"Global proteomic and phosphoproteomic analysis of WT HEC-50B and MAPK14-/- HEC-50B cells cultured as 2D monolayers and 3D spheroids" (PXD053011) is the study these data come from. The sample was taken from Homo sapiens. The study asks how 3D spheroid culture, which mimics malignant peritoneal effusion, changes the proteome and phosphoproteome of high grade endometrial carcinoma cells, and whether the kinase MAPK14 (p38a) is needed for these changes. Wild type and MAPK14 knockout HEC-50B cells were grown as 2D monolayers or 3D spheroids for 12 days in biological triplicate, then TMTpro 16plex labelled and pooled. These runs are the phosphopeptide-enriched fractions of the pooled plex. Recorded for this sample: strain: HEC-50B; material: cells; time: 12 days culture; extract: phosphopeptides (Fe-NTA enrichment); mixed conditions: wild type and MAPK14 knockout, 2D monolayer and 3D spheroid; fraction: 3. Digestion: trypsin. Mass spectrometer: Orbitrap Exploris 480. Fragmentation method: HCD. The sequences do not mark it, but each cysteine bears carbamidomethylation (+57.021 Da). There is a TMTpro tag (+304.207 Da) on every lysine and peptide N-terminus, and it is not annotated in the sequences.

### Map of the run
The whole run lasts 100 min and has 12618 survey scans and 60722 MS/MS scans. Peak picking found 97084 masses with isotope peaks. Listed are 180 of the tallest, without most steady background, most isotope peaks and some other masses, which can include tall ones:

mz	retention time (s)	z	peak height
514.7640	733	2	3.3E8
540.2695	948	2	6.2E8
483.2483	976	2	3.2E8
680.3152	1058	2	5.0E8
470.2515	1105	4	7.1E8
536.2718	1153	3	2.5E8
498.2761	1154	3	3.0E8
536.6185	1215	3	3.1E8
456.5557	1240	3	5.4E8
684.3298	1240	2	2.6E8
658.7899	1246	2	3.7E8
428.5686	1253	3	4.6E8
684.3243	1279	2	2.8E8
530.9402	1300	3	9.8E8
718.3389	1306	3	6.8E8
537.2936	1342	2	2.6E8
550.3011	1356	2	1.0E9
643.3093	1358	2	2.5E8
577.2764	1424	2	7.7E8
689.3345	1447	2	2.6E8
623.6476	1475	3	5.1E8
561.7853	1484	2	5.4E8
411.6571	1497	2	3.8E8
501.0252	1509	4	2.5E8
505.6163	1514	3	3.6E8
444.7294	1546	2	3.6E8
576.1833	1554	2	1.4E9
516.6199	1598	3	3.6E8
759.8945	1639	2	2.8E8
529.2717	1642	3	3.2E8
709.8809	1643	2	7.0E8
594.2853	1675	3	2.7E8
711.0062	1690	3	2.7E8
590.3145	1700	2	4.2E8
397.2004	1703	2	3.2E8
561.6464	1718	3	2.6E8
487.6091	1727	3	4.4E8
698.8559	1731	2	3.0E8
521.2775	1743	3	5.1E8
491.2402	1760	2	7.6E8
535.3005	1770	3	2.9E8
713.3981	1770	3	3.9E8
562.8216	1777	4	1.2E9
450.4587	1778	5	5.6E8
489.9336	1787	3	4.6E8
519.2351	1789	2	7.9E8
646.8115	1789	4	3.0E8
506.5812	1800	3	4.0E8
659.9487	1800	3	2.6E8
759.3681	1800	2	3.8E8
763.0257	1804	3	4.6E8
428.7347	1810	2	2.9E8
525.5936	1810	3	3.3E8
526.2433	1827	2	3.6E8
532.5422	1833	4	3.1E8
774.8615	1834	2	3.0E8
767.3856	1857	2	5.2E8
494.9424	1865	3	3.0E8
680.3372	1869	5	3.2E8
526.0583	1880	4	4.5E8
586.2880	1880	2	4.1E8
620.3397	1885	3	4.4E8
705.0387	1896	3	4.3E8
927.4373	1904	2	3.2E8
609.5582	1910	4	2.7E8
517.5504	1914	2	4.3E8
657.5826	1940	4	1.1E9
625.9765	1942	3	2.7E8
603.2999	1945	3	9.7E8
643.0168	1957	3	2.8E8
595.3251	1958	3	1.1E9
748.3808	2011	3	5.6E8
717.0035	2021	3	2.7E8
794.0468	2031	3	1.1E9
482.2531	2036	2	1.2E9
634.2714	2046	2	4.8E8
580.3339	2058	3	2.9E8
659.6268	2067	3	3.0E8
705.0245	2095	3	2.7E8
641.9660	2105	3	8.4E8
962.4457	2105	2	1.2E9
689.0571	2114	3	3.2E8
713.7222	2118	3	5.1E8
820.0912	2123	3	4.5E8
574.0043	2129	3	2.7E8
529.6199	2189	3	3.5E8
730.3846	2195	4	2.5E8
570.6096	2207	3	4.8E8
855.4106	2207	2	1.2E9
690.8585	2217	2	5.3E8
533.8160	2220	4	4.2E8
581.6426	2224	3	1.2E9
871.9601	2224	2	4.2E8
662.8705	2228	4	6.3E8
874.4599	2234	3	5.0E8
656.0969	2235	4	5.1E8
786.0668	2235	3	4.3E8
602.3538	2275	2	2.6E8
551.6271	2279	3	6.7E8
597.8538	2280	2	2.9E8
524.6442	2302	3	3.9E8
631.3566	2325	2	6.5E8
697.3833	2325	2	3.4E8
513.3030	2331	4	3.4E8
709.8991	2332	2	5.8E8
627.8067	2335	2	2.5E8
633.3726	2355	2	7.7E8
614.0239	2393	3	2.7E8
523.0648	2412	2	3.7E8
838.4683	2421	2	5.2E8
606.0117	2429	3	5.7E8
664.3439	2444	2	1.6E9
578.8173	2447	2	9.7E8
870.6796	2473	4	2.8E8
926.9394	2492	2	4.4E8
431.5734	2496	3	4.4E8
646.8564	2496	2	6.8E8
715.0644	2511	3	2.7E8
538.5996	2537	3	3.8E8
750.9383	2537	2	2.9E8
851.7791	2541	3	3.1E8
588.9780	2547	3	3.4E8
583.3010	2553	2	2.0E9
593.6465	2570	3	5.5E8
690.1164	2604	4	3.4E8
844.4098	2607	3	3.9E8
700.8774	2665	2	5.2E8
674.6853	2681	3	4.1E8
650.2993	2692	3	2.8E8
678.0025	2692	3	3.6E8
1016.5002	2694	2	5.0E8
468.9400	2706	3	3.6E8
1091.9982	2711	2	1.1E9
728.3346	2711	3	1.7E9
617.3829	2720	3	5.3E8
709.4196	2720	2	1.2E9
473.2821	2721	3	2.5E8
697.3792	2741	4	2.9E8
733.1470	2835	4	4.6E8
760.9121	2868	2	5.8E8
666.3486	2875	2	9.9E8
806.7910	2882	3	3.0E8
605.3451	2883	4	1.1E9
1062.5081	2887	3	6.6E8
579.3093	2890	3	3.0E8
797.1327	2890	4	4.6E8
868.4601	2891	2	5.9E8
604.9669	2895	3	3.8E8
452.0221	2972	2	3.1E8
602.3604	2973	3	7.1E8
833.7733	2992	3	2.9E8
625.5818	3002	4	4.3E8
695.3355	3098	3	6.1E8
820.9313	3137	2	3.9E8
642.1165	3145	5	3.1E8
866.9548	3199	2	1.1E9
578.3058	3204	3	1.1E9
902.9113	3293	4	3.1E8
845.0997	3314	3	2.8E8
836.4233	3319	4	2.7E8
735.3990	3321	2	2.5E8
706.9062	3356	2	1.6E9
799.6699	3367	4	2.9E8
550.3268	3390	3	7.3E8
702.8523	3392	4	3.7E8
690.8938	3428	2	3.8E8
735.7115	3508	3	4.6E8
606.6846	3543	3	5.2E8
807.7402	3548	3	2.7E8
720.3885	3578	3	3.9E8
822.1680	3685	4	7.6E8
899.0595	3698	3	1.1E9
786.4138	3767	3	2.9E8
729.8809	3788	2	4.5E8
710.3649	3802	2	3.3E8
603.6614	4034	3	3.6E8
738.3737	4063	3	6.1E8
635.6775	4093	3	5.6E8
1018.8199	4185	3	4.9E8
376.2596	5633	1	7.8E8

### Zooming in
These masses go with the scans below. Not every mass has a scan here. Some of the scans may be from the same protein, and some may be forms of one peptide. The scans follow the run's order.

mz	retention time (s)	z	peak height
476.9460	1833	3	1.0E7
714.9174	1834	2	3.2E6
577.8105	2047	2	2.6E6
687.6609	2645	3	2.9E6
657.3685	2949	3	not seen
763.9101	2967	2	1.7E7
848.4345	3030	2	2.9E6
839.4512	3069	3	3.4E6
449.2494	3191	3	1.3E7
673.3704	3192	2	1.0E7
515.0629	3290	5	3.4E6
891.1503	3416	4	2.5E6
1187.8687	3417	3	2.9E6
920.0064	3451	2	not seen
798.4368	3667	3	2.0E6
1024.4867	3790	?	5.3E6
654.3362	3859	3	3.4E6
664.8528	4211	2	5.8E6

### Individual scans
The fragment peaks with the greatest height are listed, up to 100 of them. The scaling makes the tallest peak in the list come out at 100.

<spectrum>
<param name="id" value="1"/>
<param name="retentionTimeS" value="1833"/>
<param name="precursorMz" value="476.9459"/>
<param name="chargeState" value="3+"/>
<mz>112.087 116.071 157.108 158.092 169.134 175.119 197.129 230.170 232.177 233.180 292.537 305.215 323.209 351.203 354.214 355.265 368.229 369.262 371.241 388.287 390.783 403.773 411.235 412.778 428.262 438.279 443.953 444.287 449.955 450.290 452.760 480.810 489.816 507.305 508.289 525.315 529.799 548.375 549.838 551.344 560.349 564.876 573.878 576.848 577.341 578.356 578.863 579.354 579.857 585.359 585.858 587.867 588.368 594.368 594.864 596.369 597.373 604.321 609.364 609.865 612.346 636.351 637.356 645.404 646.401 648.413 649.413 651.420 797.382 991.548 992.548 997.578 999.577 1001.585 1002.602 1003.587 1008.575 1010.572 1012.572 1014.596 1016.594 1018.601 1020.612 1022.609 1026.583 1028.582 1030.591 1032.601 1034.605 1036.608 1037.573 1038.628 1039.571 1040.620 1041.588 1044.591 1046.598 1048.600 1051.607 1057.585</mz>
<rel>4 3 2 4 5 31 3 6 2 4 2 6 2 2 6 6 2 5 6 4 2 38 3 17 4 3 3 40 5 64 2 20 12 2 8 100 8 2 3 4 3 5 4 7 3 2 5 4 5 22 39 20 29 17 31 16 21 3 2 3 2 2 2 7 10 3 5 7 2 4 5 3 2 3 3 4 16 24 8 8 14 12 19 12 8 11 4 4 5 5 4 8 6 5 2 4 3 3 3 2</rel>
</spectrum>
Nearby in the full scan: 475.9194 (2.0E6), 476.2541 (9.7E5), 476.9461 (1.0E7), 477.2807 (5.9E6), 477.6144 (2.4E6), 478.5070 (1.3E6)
Explained peaks:
m/z 112.087: imm. R-NH3
m/z 157.108: y1-H2O
m/z 158.092: y1-NH3
m/z 175.119: y1
m/z 305.215: intact tag
m/z 351.203: int. PGPV
m/z 354.214: y3-NH3
m/z 369.262: b1++
m/z 371.241: y3
m/z 403.773: b2-H3PO4++
m/z 411.235: y4-NH3
m/z 428.262: y4
m/z 444.287: precursor-H3PO4+++
m/z 452.760: b2++
m/z 480.810: b4-H3PO4++
m/z 508.289: y5-NH3
m/z 525.315: y5
m/z 529.799: b4++
Likeliest peptide: KS[Phospho]PGPVR [99%]

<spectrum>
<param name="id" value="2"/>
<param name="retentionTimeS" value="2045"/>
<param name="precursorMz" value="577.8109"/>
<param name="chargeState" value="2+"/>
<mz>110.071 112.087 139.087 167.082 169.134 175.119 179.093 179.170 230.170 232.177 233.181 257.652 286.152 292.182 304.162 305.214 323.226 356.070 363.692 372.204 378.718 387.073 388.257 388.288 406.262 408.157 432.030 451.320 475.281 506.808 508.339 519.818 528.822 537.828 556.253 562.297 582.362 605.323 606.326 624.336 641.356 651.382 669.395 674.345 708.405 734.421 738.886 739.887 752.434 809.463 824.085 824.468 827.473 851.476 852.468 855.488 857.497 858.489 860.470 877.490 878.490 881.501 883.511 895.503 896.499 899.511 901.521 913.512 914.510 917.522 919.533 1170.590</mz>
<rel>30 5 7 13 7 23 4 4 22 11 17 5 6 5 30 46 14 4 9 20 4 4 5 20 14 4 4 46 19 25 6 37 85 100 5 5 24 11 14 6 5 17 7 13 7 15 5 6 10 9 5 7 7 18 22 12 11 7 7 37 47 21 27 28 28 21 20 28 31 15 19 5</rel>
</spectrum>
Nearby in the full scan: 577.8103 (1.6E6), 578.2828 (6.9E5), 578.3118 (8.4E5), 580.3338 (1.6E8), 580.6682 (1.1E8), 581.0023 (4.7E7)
Explained peaks:
m/z 112.087: imm. R-NH3
m/z 175.119: y1
m/z 286.152: y2-H2O
m/z 304.162: y2
m/z 305.214: intact tag
m/z 406.262: b1
m/z 606.326: b3-H2O
m/z 624.336: b3
Likeliest peptide: TM[Oxidation]ANLER [50%]; alternatively anything else [50%]

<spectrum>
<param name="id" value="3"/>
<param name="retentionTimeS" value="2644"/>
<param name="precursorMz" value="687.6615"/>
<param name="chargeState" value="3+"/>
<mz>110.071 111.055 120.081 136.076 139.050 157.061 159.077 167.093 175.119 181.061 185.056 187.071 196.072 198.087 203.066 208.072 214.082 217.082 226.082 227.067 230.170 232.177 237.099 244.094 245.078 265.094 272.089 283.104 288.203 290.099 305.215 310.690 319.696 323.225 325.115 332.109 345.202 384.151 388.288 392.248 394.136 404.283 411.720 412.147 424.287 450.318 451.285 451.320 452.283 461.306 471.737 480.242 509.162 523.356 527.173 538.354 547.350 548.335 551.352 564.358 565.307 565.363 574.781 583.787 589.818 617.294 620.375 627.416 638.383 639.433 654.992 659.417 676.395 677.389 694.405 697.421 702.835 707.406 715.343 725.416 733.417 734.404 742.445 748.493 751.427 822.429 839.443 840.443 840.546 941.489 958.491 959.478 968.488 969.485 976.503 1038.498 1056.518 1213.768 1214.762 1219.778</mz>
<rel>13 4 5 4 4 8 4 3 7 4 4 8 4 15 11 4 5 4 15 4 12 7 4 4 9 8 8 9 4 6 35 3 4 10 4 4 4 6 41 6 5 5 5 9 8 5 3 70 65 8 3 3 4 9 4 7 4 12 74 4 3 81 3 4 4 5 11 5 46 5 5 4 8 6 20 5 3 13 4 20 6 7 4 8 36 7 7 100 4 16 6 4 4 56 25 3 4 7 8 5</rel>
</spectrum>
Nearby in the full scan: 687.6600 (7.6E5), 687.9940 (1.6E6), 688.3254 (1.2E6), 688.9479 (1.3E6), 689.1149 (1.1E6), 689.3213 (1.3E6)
Explained peaks:
m/z 120.081: imm. F
m/z 159.077: int. GE-CO
m/z 185.056: int. SD-H2O
m/z 187.071: int. GE
m/z 203.066: int. SD
m/z 217.082: int. ES
m/z 226.082: int. EN-H2O
m/z 227.067: int. DE-H2O
m/z 244.094: int. EN
m/z 245.078: int. DE
m/z 272.089: int. SSD-H2O
m/z 290.099: int. SSD
m/z 305.215: intact tag
m/z 332.109: int. SDE
m/z 424.287: a1
m/z 451.320: y1
m/z 452.283: b1
m/z 523.356: a2
m/z 547.350: y2-H2O
m/z 548.335: y2-NH3
m/z 551.352: b2
m/z 565.363: y2
m/z 620.375: b3-H2O
m/z 638.383: b3
m/z 676.395: y3-H2O
m/z 694.405: y3
m/z 697.421: a4
m/z 707.406: b4-H2O
m/z 725.416: b4
m/z 733.417: y4-H2O
m/z 734.404: y4-NH3
m/z 751.427: y4
m/z 822.429: b5-H2O
m/z 840.443: b5
m/z 941.489: a6
m/z 969.485: b6
m/z 1038.498: b7-H2O
m/z 1056.518: b7
Likeliest peptide: FVSSDESS[Phospho]SGENK [70%]; alternatively FVSSDESSS[Phospho]GENK [25%]
Same sequence; the site is what is uncertain.

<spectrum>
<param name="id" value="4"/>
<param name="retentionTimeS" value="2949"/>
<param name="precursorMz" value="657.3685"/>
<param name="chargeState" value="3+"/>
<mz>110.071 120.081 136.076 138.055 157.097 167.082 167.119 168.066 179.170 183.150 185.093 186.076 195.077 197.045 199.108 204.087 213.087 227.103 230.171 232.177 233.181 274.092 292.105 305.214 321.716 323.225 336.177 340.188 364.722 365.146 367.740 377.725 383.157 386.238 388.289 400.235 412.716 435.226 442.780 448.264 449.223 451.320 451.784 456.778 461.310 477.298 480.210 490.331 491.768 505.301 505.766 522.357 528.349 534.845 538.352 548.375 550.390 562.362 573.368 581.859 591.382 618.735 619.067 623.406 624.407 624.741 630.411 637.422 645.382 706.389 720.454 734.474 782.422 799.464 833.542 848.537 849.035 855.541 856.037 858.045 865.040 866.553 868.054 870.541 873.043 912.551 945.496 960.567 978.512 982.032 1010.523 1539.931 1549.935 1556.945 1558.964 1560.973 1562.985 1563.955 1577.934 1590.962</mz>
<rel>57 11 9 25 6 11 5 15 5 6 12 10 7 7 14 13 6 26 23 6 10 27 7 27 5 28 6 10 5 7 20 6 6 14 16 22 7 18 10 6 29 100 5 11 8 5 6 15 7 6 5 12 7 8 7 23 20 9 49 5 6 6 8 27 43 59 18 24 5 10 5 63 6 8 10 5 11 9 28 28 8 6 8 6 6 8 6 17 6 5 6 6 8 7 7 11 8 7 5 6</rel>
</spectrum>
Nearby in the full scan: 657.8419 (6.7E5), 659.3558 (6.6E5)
Explained peaks: nothing assigned
Likeliest peptide: unknown

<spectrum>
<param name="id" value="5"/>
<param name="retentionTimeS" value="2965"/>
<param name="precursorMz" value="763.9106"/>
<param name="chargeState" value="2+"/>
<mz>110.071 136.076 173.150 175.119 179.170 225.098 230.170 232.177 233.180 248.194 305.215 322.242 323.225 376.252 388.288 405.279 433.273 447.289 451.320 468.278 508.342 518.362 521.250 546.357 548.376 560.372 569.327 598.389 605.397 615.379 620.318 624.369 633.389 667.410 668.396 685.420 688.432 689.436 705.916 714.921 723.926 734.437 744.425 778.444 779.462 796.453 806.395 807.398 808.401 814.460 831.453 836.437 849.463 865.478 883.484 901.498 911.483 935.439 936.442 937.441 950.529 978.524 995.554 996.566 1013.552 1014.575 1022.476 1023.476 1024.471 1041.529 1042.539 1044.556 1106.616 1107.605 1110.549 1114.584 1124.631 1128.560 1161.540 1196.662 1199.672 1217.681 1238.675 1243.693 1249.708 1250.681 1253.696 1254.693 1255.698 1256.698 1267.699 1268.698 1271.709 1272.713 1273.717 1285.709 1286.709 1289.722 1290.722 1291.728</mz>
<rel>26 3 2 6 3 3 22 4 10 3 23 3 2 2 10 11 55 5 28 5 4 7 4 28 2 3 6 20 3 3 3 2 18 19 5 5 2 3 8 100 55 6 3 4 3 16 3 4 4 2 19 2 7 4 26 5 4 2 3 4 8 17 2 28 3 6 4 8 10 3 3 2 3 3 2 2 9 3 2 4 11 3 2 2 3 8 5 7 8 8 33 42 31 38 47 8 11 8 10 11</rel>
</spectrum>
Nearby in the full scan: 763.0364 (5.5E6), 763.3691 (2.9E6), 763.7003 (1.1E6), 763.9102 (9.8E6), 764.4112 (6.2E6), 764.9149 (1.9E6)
Explained peaks:
m/z 305.215: intact tag
m/z 405.279: a1
m/z 433.273: b1
m/z 451.320: y1
m/z 518.362: a2
m/z 546.357: b2
m/z 598.389: y2
m/z 615.379: b3-H3PO4
m/z 667.410: y3-H2O
m/z 668.396: y3-NH3
m/z 685.420: y3
m/z 714.921: precursor-H3PO4++
m/z 744.425: b4-H3PO4
m/z 796.453: y4-H2O
m/z 814.460: y4
m/z 831.453: b5-H3PO4
m/z 883.484: y5-H3PO4
m/z 978.524: b6-H3PO4
m/z 996.566: y6-H3PO4
Likeliest peptide: QLS[Phospho]ESFK [75%]; alternatively QLSES[Phospho]FK [20%]
Same sequence; the site is what is uncertain.

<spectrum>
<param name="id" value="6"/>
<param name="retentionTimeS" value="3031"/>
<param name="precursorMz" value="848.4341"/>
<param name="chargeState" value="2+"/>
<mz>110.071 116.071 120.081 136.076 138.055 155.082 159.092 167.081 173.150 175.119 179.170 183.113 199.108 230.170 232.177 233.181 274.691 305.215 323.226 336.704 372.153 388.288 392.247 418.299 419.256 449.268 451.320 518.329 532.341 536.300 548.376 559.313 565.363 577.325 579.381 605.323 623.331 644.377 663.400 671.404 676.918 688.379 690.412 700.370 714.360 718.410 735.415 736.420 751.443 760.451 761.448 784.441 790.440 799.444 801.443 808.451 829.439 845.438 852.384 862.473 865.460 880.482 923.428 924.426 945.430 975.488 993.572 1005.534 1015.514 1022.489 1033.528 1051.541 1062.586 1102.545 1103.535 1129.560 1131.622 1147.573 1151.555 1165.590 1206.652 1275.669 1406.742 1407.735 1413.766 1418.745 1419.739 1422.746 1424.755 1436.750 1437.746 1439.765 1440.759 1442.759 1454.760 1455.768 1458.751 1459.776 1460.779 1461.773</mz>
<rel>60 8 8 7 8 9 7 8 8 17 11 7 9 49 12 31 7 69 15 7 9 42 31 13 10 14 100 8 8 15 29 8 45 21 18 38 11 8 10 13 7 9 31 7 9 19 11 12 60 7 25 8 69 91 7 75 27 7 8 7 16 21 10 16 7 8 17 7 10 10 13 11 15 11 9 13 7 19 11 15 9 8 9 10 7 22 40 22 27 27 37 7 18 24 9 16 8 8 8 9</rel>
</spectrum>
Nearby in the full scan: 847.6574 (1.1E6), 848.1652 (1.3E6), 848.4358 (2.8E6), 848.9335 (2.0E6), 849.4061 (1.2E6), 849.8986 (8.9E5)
Explained peaks:
m/z 159.092: imm. W
m/z 305.215: intact tag
m/z 392.247: b1
m/z 449.268: b2
m/z 451.320: y1
m/z 536.300: b3
m/z 565.363: y2
m/z 605.323: b4-H3PO4
m/z 718.410: b5-H3PO4
m/z 751.443: y3
m/z 799.444: precursor-H3PO4++
m/z 862.473: y4-H2O
m/z 880.482: y4
m/z 945.430: b6
m/z 993.572: y5
m/z 1033.528: b7-H3PO4
m/z 1062.586: y6-H3PO4
m/z 1147.573: b8-H3PO4
m/z 1206.652: y8-H3PO4
Likeliest peptide: SGSS[Phospho]LEWNK [99%]

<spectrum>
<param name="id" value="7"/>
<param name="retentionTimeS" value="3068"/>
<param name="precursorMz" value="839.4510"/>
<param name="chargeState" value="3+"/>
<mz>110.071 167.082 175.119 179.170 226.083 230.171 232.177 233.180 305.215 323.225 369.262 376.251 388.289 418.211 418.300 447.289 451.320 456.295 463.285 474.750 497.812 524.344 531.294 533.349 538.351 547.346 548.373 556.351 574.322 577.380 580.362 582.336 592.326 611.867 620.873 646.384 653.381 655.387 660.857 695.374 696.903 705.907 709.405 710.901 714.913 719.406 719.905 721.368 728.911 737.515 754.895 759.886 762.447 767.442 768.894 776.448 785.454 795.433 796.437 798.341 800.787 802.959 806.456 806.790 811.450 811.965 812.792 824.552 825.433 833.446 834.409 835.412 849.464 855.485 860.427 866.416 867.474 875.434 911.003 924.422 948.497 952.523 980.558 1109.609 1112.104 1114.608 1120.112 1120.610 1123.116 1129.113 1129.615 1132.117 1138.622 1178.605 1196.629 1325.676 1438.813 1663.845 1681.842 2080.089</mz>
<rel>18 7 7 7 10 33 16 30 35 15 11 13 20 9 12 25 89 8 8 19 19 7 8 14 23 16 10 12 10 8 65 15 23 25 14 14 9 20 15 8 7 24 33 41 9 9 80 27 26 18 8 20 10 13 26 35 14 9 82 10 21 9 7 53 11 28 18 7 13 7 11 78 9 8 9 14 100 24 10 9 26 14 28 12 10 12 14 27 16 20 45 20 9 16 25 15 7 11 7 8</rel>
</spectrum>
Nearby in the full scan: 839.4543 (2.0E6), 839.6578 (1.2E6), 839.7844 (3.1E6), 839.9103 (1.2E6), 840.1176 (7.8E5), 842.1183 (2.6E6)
Explained peaks:
m/z 305.215: intact tag
m/z 369.262: b1++
m/z 447.289: b3-H3PO4++
m/z 451.320: y1
m/z 497.812: b4-H3PO4++
m/z 547.346: b5-H3PO4++
m/z 580.362: y2
m/z 611.867: b6-H3PO4++
m/z 655.387: b7-H3PO4++
m/z 660.857: b6++
m/z 695.374: b7-H2O++
m/z 709.405: y3
m/z 719.905: b8-H3PO4++
m/z 737.515: b1
m/z 759.886: b8-H2O++
m/z 768.894: b8++
m/z 776.448: b9-H3PO4++
m/z 796.437: y4
m/z 806.790: precursor-H3PO4+++
m/z 811.965: b10-H3PO4++
m/z 824.552: b2
m/z 825.433: b9++
m/z 833.446: precursor-H2O+++
m/z 849.464: y5-H2O
m/z 855.485: b11-H3PO4++
m/z 867.474: y5
m/z 980.558: y6
m/z 1109.609: y7
m/z 1196.629: y8
m/z 1325.676: y9
m/z 1438.813: b8-H3PO4
m/z 1681.842: y13-H3PO4
Likeliest peptide: KSS[Phospho]TVESEIASEEK [65%]; alternatively KSST[Phospho]VESEIASEEK [30%]
Same sequence; the site is what is uncertain.

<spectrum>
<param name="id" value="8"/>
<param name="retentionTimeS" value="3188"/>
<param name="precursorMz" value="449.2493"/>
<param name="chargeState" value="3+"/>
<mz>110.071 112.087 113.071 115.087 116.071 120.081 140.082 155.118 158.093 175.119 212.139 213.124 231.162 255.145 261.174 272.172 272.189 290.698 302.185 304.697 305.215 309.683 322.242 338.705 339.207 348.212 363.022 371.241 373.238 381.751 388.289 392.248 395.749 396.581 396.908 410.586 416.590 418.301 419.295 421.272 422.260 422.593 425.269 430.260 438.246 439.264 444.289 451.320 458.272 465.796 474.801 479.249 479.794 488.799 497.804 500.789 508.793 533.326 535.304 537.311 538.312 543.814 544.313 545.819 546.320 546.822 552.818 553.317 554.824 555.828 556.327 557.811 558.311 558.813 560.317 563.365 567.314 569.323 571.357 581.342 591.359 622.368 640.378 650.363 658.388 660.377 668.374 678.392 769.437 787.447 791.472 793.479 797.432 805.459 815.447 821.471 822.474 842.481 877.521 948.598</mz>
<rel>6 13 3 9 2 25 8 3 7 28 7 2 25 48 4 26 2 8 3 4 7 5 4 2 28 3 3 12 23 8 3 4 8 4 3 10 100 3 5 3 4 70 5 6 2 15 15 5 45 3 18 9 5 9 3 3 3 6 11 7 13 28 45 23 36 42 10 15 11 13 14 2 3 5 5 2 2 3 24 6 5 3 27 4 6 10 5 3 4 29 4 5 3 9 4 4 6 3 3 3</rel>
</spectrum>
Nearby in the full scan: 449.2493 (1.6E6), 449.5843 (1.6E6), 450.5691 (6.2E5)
Explained peaks:
m/z 112.087: imm. R-NH3
m/z 120.081: imm. F
m/z 158.093: y1-NH3
m/z 175.119: y1
m/z 231.162: b1++
m/z 255.145: y2-NH3
m/z 272.172: y2
m/z 304.697: b2++
m/z 305.215: intact tag
m/z 339.207: b3-H3PO4++
m/z 371.241: y3
m/z 395.749: b4-H3PO4++
m/z 416.590: precursor-H3PO4+++
m/z 439.264: b5-H3PO4++
m/z 458.272: y4
m/z 479.249: b5-H2O++
m/z 488.799: b6-H3PO4++
m/z 571.357: y5
m/z 591.359: b2-NH3
m/z 640.378: y6-H3PO4
m/z 787.447: y7-H3PO4
m/z 877.521: b5-H3PO4
Likeliest peptide: RFS[Phospho]LSVPR [99%]

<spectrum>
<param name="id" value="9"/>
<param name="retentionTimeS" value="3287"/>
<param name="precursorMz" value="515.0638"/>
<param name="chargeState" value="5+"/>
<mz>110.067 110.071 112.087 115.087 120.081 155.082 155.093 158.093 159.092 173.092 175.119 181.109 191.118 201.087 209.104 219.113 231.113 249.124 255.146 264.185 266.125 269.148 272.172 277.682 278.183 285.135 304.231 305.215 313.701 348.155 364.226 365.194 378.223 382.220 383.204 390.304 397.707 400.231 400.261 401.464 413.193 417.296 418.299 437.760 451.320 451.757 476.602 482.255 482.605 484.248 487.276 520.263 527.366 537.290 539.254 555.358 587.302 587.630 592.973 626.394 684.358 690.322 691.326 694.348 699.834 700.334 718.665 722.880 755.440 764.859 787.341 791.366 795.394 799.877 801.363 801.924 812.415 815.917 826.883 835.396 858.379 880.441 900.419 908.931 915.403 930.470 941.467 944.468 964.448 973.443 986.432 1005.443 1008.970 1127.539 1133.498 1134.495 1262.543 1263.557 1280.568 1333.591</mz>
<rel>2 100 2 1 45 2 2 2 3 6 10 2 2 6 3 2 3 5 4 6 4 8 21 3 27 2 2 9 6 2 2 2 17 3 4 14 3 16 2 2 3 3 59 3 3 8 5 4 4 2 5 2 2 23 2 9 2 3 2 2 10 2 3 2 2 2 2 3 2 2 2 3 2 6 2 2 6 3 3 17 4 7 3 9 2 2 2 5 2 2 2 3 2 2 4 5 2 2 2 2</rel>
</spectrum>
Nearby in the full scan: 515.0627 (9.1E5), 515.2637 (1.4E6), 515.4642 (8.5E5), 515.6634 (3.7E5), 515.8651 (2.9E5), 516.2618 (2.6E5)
Explained peaks:
m/z 110.071: imm. H
m/z 112.087: imm. R-NH3
m/z 120.081: imm. F
m/z 158.093: y1-NH3
m/z 159.092: imm. W
m/z 173.092: int. AE-CO
m/z 175.119: y1
m/z 181.109: int. HA-CO
m/z 191.118: int. FA-CO
m/z 201.087: int. AE
m/z 209.104: int. HA
m/z 219.113: int. FA
m/z 255.146: y2-NH3
m/z 266.125: int. HQ
m/z 269.148: y4++
m/z 272.172: y2
m/z 278.183: b2++
m/z 285.135: int. FH
m/z 305.215: intact tag
m/z 313.701: b3++
m/z 348.155: int. AEF
m/z 378.223: b4++
m/z 382.220: y3-H2O
m/z 383.204: y3-NH3
m/z 390.304: a1
m/z 400.231: y3
m/z 413.193: int. QFH
m/z 418.299: b1
m/z 451.757: b5++
m/z 482.255: b10+++
m/z 487.276: b6++
m/z 520.263: y4-NH3
m/z 527.366: a2
m/z 537.290: y4
m/z 555.358: b2
m/z 587.302: b12+++
m/z 587.630: b12+++ isotope
m/z 626.394: b3
m/z 684.358: y5
m/z 691.326: y10-NH3++
m/z 699.834: y10++
m/z 700.334: y10++ isotope
m/z 718.665: y17+++
m/z 722.880: b10++
m/z 755.440: b4
m/z 791.366: y12-NH3++
m/z 795.394: y6-NH3
m/z 799.877: y12++
m/z 812.415: y6
m/z 815.917: b11++
m/z 826.883: y13-NH3++
m/z 835.396: y13++
m/z 880.441: b12++
m/z 900.419: y14-NH3++
m/z 908.931: y14++
m/z 941.467: y7
m/z 944.468: b13++
m/z 964.448: y15-H2O++
m/z 973.443: y15++
m/z 1008.970: y16++
m/z 1127.539: y8
Likeliest peptide: LHAEFAAERDWEQFHQPR [99%]

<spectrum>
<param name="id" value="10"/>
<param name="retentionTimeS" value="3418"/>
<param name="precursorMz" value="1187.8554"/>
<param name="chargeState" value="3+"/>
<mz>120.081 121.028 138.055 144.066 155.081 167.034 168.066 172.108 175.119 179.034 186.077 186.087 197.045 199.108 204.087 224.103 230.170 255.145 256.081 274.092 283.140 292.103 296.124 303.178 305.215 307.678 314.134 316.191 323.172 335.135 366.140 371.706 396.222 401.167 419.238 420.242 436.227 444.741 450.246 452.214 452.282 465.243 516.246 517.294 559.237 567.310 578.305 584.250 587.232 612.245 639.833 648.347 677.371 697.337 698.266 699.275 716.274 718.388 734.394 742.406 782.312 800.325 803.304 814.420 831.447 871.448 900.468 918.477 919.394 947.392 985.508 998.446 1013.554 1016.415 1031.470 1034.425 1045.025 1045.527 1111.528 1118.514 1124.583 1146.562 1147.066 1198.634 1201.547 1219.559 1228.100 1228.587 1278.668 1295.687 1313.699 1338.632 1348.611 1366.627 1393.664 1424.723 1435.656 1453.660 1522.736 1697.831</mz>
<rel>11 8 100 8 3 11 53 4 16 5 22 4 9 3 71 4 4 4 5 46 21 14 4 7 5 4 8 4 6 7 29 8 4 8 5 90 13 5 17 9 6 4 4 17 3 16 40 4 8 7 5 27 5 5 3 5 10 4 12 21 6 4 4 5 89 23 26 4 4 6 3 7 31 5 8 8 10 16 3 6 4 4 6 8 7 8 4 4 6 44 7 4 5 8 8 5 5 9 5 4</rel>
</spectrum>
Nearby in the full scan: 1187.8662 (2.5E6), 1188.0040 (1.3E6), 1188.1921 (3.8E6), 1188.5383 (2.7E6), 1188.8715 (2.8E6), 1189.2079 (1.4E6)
Explained peaks:
m/z 120.081: imm. F
m/z 155.081: int. PG
m/z 175.119: y1
m/z 186.087: int. GQ
m/z 199.108: int. PT
m/z 283.140: int. PGQ
m/z 296.124: int. PTD-H2O
m/z 303.178: y2
m/z 305.215: intact tag
m/z 314.134: int. PTD
m/z 323.172: int. PPQ
m/z 396.222: int. PGQL
m/z 401.167: int. SPTD
m/z 420.242: b1
m/z 450.246: y3
m/z 452.214: int. PPQE
m/z 517.294: b2
m/z 578.305: y4
m/z 587.232: int. PTDSGE
m/z 612.245: int. PPQEC
m/z 648.347: y12-H3PO4++
m/z 677.371: y5
m/z 697.337: y12++
m/z 699.275: int. PPQECS
m/z 734.394: y6
m/z 742.406: b4
m/z 814.420: y7-NH3
m/z 831.447: y7
m/z 871.448: b5
m/z 900.468: y8-H3PO4
m/z 998.446: y8
m/z 1013.554: y9-H3PO4
m/z 1031.470: b6
m/z 1111.528: y9
m/z 1118.514: b7
m/z 1198.634: y11-H3PO4
m/z 1201.547: b8-H2O
m/z 1219.559: b8
m/z 1295.687: y12-H3PO4
m/z 1338.632: a9
m/z 1348.611: b9-H2O
m/z 1366.627: b9
m/z 1393.664: y12
m/z 1424.723: y13-H3PO4
m/z 1435.656: b10-H2O
m/z 1453.660: b10
m/z 1697.831: y16-H3PO4
Likeliest peptide: DPPQECSTFSPTDSGEEPGQLS[Phospho]PGVQFQR [90%]

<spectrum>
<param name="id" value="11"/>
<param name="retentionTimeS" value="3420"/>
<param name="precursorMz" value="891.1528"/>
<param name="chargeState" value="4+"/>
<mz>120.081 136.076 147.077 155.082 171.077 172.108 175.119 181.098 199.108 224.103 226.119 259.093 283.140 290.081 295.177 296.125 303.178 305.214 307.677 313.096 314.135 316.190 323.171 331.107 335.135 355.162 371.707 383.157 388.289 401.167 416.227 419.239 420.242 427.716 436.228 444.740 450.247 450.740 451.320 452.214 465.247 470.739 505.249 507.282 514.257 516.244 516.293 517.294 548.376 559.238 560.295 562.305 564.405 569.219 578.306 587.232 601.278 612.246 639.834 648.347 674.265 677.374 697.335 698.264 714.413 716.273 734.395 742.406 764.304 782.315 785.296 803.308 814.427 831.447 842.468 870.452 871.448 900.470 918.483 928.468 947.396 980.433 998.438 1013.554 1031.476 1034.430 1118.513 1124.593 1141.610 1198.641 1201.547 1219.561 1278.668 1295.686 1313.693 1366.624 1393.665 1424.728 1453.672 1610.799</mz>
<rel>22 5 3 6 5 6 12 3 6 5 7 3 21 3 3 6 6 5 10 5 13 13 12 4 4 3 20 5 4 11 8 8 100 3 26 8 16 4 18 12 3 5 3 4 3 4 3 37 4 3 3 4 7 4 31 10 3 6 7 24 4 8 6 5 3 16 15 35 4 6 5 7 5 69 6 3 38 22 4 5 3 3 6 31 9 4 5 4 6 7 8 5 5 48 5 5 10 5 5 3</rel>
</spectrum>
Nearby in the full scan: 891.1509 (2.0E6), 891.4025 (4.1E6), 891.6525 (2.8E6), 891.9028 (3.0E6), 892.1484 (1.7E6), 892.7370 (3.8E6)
Same neutral mass as scan 10, in a different charge state and at about the same time. The peaks in common include scan 10's y3, y4, y5, y6, y7, y8, y12 and y12++.
Explained peaks:
m/z 120.081: imm. F
m/z 155.082: int. PG
m/z 175.119: y1
m/z 181.098: int. PT-H2O
m/z 199.108: int. PT
m/z 226.119: int. PQ
m/z 259.093: int. EE
m/z 283.140: int. PGQ
m/z 290.081: int. EC
m/z 296.125: int. PTD-H2O
m/z 303.178: y2
m/z 305.214: intact tag
m/z 314.135: int. PTD
m/z 323.171: int. PPQ
m/z 355.162: int. PQE
m/z 401.167: int. SPTD
m/z 416.227: y7++
m/z 420.242: b1
m/z 450.247: y3
m/z 450.740: y8-H3PO4++
m/z 452.214: int. PPQE
m/z 507.282: y9-H3PO4++
m/z 517.294: b2
m/z 560.295: y4-H2O
m/z 578.306: y4
m/z 587.232: int. PTDSGE
m/z 612.246: int. PPQEC
m/z 648.347: y12-H3PO4++
m/z 677.374: y5
m/z 697.335: y12++
m/z 714.413: a4
m/z 734.395: y6
m/z 742.406: b4
m/z 814.427: y7-NH3
m/z 831.447: y7
m/z 871.448: b5
m/z 900.470: y8-H3PO4
m/z 980.433: y8-H2O
m/z 998.438: y8
m/z 1013.554: y9-H3PO4
m/z 1031.476: b6
m/z 1118.513: b7
m/z 1141.610: y10-H3PO4
m/z 1198.641: y11-H3PO4
m/z 1201.547: b8-H2O
m/z 1219.561: b8
m/z 1295.686: y12-H3PO4
m/z 1366.624: b9
m/z 1393.665: y12
m/z 1424.728: y13-H3PO4
m/z 1453.672: b10
m/z 1610.799: y15-H3PO4
Likeliest peptide: DPPQECSTFSPTDSGEEPGQLS[Phospho]PGVQFQR [99%]

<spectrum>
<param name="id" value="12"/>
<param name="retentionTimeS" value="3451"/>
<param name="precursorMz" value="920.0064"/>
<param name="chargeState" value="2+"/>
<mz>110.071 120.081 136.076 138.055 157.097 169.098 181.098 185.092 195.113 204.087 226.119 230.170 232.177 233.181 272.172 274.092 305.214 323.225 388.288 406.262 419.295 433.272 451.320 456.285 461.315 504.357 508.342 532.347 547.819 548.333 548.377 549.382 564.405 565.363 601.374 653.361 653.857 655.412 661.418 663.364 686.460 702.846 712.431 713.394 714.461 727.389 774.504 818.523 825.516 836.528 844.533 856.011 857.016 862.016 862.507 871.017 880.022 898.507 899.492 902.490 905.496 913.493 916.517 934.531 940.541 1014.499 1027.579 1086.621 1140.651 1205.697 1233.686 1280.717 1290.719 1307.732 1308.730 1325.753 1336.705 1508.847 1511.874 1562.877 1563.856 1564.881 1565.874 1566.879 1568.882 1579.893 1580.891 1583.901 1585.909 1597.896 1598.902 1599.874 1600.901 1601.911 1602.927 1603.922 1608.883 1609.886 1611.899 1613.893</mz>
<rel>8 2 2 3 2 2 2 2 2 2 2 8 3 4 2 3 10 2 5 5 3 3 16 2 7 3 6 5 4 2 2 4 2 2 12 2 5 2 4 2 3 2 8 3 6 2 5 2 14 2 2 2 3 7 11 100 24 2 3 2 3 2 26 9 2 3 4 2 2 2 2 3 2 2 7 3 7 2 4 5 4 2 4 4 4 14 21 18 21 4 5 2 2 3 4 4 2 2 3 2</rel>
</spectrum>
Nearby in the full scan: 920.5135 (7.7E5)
Explained peaks:
m/z 120.081: imm. F
m/z 305.214: intact tag
m/z 451.320: y1
m/z 461.315: b1
m/z 504.357: a2
m/z 508.342: y2
m/z 532.347: b2
m/z 601.374: b3-H3PO4
m/z 655.412: y3
m/z 712.431: y4
m/z 714.461: b4-H3PO4
m/z 825.516: y5
m/z 871.017: precursor-H3PO4++
m/z 916.517: b6-H3PO4
m/z 940.541: y6
m/z 1014.499: b6
m/z 1027.579: y7
m/z 1086.621: b8-H3PO4
m/z 1140.651: y8
m/z 1233.686: b9-H3PO4
m/z 1280.717: y10-H3PO4
m/z 1290.719: b10-H3PO4
Likeliest peptide: RAS[Phospho]LSDIGFGK [99%]

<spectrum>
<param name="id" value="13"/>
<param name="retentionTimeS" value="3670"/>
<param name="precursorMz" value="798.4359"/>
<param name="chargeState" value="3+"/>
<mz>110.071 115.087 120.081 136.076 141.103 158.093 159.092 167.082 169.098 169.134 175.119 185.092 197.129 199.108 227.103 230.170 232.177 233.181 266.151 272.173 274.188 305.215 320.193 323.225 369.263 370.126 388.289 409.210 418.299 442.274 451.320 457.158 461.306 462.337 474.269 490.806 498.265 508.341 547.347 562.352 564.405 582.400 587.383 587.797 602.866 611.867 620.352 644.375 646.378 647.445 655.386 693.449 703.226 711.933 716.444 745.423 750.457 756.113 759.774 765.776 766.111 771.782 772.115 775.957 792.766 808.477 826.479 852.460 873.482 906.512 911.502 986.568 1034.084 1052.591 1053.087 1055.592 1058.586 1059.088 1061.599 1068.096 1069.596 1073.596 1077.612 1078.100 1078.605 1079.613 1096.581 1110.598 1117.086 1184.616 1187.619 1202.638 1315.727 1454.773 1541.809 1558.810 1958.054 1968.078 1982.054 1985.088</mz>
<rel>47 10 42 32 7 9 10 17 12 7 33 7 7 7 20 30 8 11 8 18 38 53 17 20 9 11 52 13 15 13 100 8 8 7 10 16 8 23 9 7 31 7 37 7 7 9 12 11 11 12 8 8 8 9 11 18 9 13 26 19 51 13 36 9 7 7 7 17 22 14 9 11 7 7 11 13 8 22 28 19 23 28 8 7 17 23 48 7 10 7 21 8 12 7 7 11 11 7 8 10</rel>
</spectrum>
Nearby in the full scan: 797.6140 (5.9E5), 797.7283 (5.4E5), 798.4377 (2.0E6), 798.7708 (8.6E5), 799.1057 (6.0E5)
Explained peaks:
m/z 158.093: y1-NH3
m/z 175.119: y1
m/z 274.188: y2
m/z 305.215: intact tag
m/z 369.263: b1++
m/z 474.269: y4
m/z 490.806: b4-H3PO4++
m/z 547.347: b5-H3PO4++
m/z 611.867: b6-H3PO4++
m/z 644.375: y6
m/z 655.386: b7-H3PO4++
m/z 711.933: b8-H3PO4++
m/z 745.423: y7
m/z 765.776: precursor-H3PO4+++
m/z 775.957: b9-H3PO4++
m/z 792.766: precursor-NH3+++
m/z 826.479: b10-H3PO4++
m/z 873.482: y8
m/z 986.568: y9
m/z 1055.592: y10-H2O
m/z 1073.596: y10
m/z 1202.638: y11
m/z 1315.727: y12
m/z 1558.810: y15-H3PO4
Likeliest peptide: KSSS[Phospho]LESLQTAVAEVR [70%]; alternatively KSS[Phospho]SLESLQTAVAEVR [20%]; alternatively KS[Phospho]SSLESLQTAVAEVR [5%]
Same sequence; the site is what is uncertain.

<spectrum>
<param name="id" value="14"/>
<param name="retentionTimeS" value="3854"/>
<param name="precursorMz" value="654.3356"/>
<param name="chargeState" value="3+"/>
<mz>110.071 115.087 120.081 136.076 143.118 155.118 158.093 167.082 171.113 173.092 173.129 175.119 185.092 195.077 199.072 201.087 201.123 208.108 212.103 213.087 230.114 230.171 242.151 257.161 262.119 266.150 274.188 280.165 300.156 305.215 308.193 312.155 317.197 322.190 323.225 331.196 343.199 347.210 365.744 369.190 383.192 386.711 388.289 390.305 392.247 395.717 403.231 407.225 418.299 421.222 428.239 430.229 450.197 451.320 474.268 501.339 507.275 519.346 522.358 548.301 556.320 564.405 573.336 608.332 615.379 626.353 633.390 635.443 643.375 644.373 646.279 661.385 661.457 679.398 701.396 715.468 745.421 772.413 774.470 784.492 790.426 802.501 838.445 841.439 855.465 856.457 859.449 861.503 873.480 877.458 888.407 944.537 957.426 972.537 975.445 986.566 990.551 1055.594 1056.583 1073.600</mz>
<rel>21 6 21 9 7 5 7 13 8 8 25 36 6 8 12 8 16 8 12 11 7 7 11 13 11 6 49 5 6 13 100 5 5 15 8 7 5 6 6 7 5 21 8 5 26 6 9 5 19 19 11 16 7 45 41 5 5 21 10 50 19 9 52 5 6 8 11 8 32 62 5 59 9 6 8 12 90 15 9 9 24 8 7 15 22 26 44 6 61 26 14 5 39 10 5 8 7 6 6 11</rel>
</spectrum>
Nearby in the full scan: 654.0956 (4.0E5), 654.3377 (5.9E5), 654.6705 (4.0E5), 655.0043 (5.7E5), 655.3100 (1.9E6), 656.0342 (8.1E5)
Explained peaks:
m/z 143.118: int. AV-CO
m/z 158.093: y1-NH3
m/z 171.113: int. AV
m/z 173.092: int. TA
m/z 173.129: int. SL-CO
m/z 175.119: y1
m/z 201.087: int. AE
m/z 201.123: int. SL
m/z 212.103: int. QT-H2O
m/z 230.114: int. QT
m/z 242.151: int. LQ
m/z 257.161: y2-NH3
m/z 274.188: y2
m/z 300.156: int. VAE
m/z 305.215: intact tag
m/z 343.199: int. LQT
m/z 392.247: b1
m/z 403.231: y3
m/z 428.239: y8-H2O++
m/z 430.229: int. SLQT
m/z 474.268: y4
m/z 548.301: b3-H3PO4
m/z 573.336: y5
m/z 644.373: y6
m/z 646.279: b3
m/z 661.385: b4-H3PO4
m/z 745.421: y7
m/z 790.426: b5-H3PO4
m/z 855.465: y8-H2O
m/z 856.457: y8-NH3
m/z 873.480: y8
m/z 877.458: b6-H3PO4
m/z 888.407: b5
m/z 957.426: b6-H2O
m/z 975.445: b6
m/z 986.566: y9
m/z 990.551: b7-H3PO4
m/z 1055.594: y10-H2O
m/z 1073.600: y10
Likeliest peptide: SS[Phospho]SLESLQTAVAEVR [50%]; alternatively SSS[Phospho]LESLQTAVAEVR [45%]
Same sequence; the site is what is uncertain.

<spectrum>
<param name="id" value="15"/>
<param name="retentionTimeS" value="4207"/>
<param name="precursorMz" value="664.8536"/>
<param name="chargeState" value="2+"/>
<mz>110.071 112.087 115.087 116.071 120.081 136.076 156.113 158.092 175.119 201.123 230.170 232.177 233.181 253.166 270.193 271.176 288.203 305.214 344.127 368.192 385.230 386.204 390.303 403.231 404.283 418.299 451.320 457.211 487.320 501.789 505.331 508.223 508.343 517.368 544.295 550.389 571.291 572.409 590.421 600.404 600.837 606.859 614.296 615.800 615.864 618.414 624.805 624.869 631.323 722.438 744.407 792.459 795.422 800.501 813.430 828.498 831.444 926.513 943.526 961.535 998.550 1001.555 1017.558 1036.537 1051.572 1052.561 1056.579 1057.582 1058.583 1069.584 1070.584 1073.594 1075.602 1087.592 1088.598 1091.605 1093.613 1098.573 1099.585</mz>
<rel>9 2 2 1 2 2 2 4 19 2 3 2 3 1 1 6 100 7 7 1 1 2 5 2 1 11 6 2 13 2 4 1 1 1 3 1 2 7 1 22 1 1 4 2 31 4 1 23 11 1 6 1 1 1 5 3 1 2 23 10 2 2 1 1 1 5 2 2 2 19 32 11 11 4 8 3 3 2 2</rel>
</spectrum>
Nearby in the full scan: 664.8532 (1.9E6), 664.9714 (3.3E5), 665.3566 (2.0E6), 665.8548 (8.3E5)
Explained peaks:
m/z 112.087: imm. R-NH3
m/z 158.092: y1-NH3
m/z 175.119: y1
m/z 270.193: y2-H2O
m/z 271.176: y2-NH3
m/z 288.203: y2
m/z 305.214: intact tag
m/z 344.127: int. PMD
m/z 386.204: y3-NH3
m/z 390.303: a1
m/z 403.231: y3
m/z 418.299: b1
m/z 457.211: int. LPMD
m/z 487.320: b2-H3PO4
m/z 600.404: b3-H3PO4
m/z 614.296: y5-NH3
m/z 615.864: precursor-H3PO4++
m/z 631.323: y5
m/z 744.407: y6
m/z 813.430: y7-H3PO4
m/z 828.498: b5-H3PO4
m/z 943.526: b6-H3PO4
Likeliest peptide: LS[Phospho]LPMDIR [99%]

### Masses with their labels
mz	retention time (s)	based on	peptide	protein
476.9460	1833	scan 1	KS[Phospho]PGPVR	TANC1
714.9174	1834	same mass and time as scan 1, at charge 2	KS[Phospho]PGPVR	TANC1
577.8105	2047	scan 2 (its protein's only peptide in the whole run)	TM[Oxidation]ANLER (only a guess)	NME2, if the peptide is right (rests on one peptide)
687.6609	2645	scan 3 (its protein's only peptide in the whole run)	FVSSDESS[Phospho]SGENK (site uncertain)	SSRP1 (rests on one peptide)
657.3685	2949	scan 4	unknown	-
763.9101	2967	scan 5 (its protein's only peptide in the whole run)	QLS[Phospho]ESFK (site uncertain)	SSRP1 (rests on one peptide)
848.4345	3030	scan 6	SGSS[Phospho]LEWNK	TANC1
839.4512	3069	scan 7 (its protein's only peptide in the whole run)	KSS[Phospho]TVESEIASEEK (site uncertain)	ZBTB1 (rests on one peptide)
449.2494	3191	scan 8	RFS[Phospho]LSVPR	CDK18
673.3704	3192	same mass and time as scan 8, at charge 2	RFS[Phospho]LSVPR	CDK18
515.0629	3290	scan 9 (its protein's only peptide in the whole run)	LHAEFAAERDWEQFHQPR	DCTPP1 (rests on one peptide)
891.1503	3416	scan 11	DPPQECSTFSPTDSGEEPGQLS[Phospho]PGVQFQR	CDK18
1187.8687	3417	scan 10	DPPQECSTFSPTDSGEEPGQLS[Phospho]PGVQFQR	CDK18
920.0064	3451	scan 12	RAS[Phospho]LSDIGFGK	CDK18
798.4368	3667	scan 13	KSSS[Phospho]LESLQTAVAEVR (site uncertain)	PARD3B
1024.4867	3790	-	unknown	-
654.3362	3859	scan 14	SS[Phospho]SLESLQTAVAEVR (site uncertain)	PARD3B
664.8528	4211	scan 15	LS[Phospho]LPMDIR	CDK18

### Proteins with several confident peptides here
- Scans 1 and 6: 2 peptides of Protein TANC1 (TANC1, Q9C0D5). These scans cover residues 84-90 and 240-248 of its 1861 residues.
- Scans 3 and 5: 2 peptides of FACT complex subunit SSRP1 (SSRP1, Q08945). These scans cover residues 655-661 and 665-677 of its 709 residues.
- Scans 8, 10, 11, 12 and 15: 4 peptides of Cyclin-dependent kinase 18 (CDK18, Q07002). These scans cover residues 12-19, 53-81, 97-104 and 130-140 of its 474 residues.
- Scans 13 and 14: 2 peptides of Partitioning defective 3 homolog B (PARD3B, Q8TEW8). These scans cover residues 743-758 of its 1205 residues.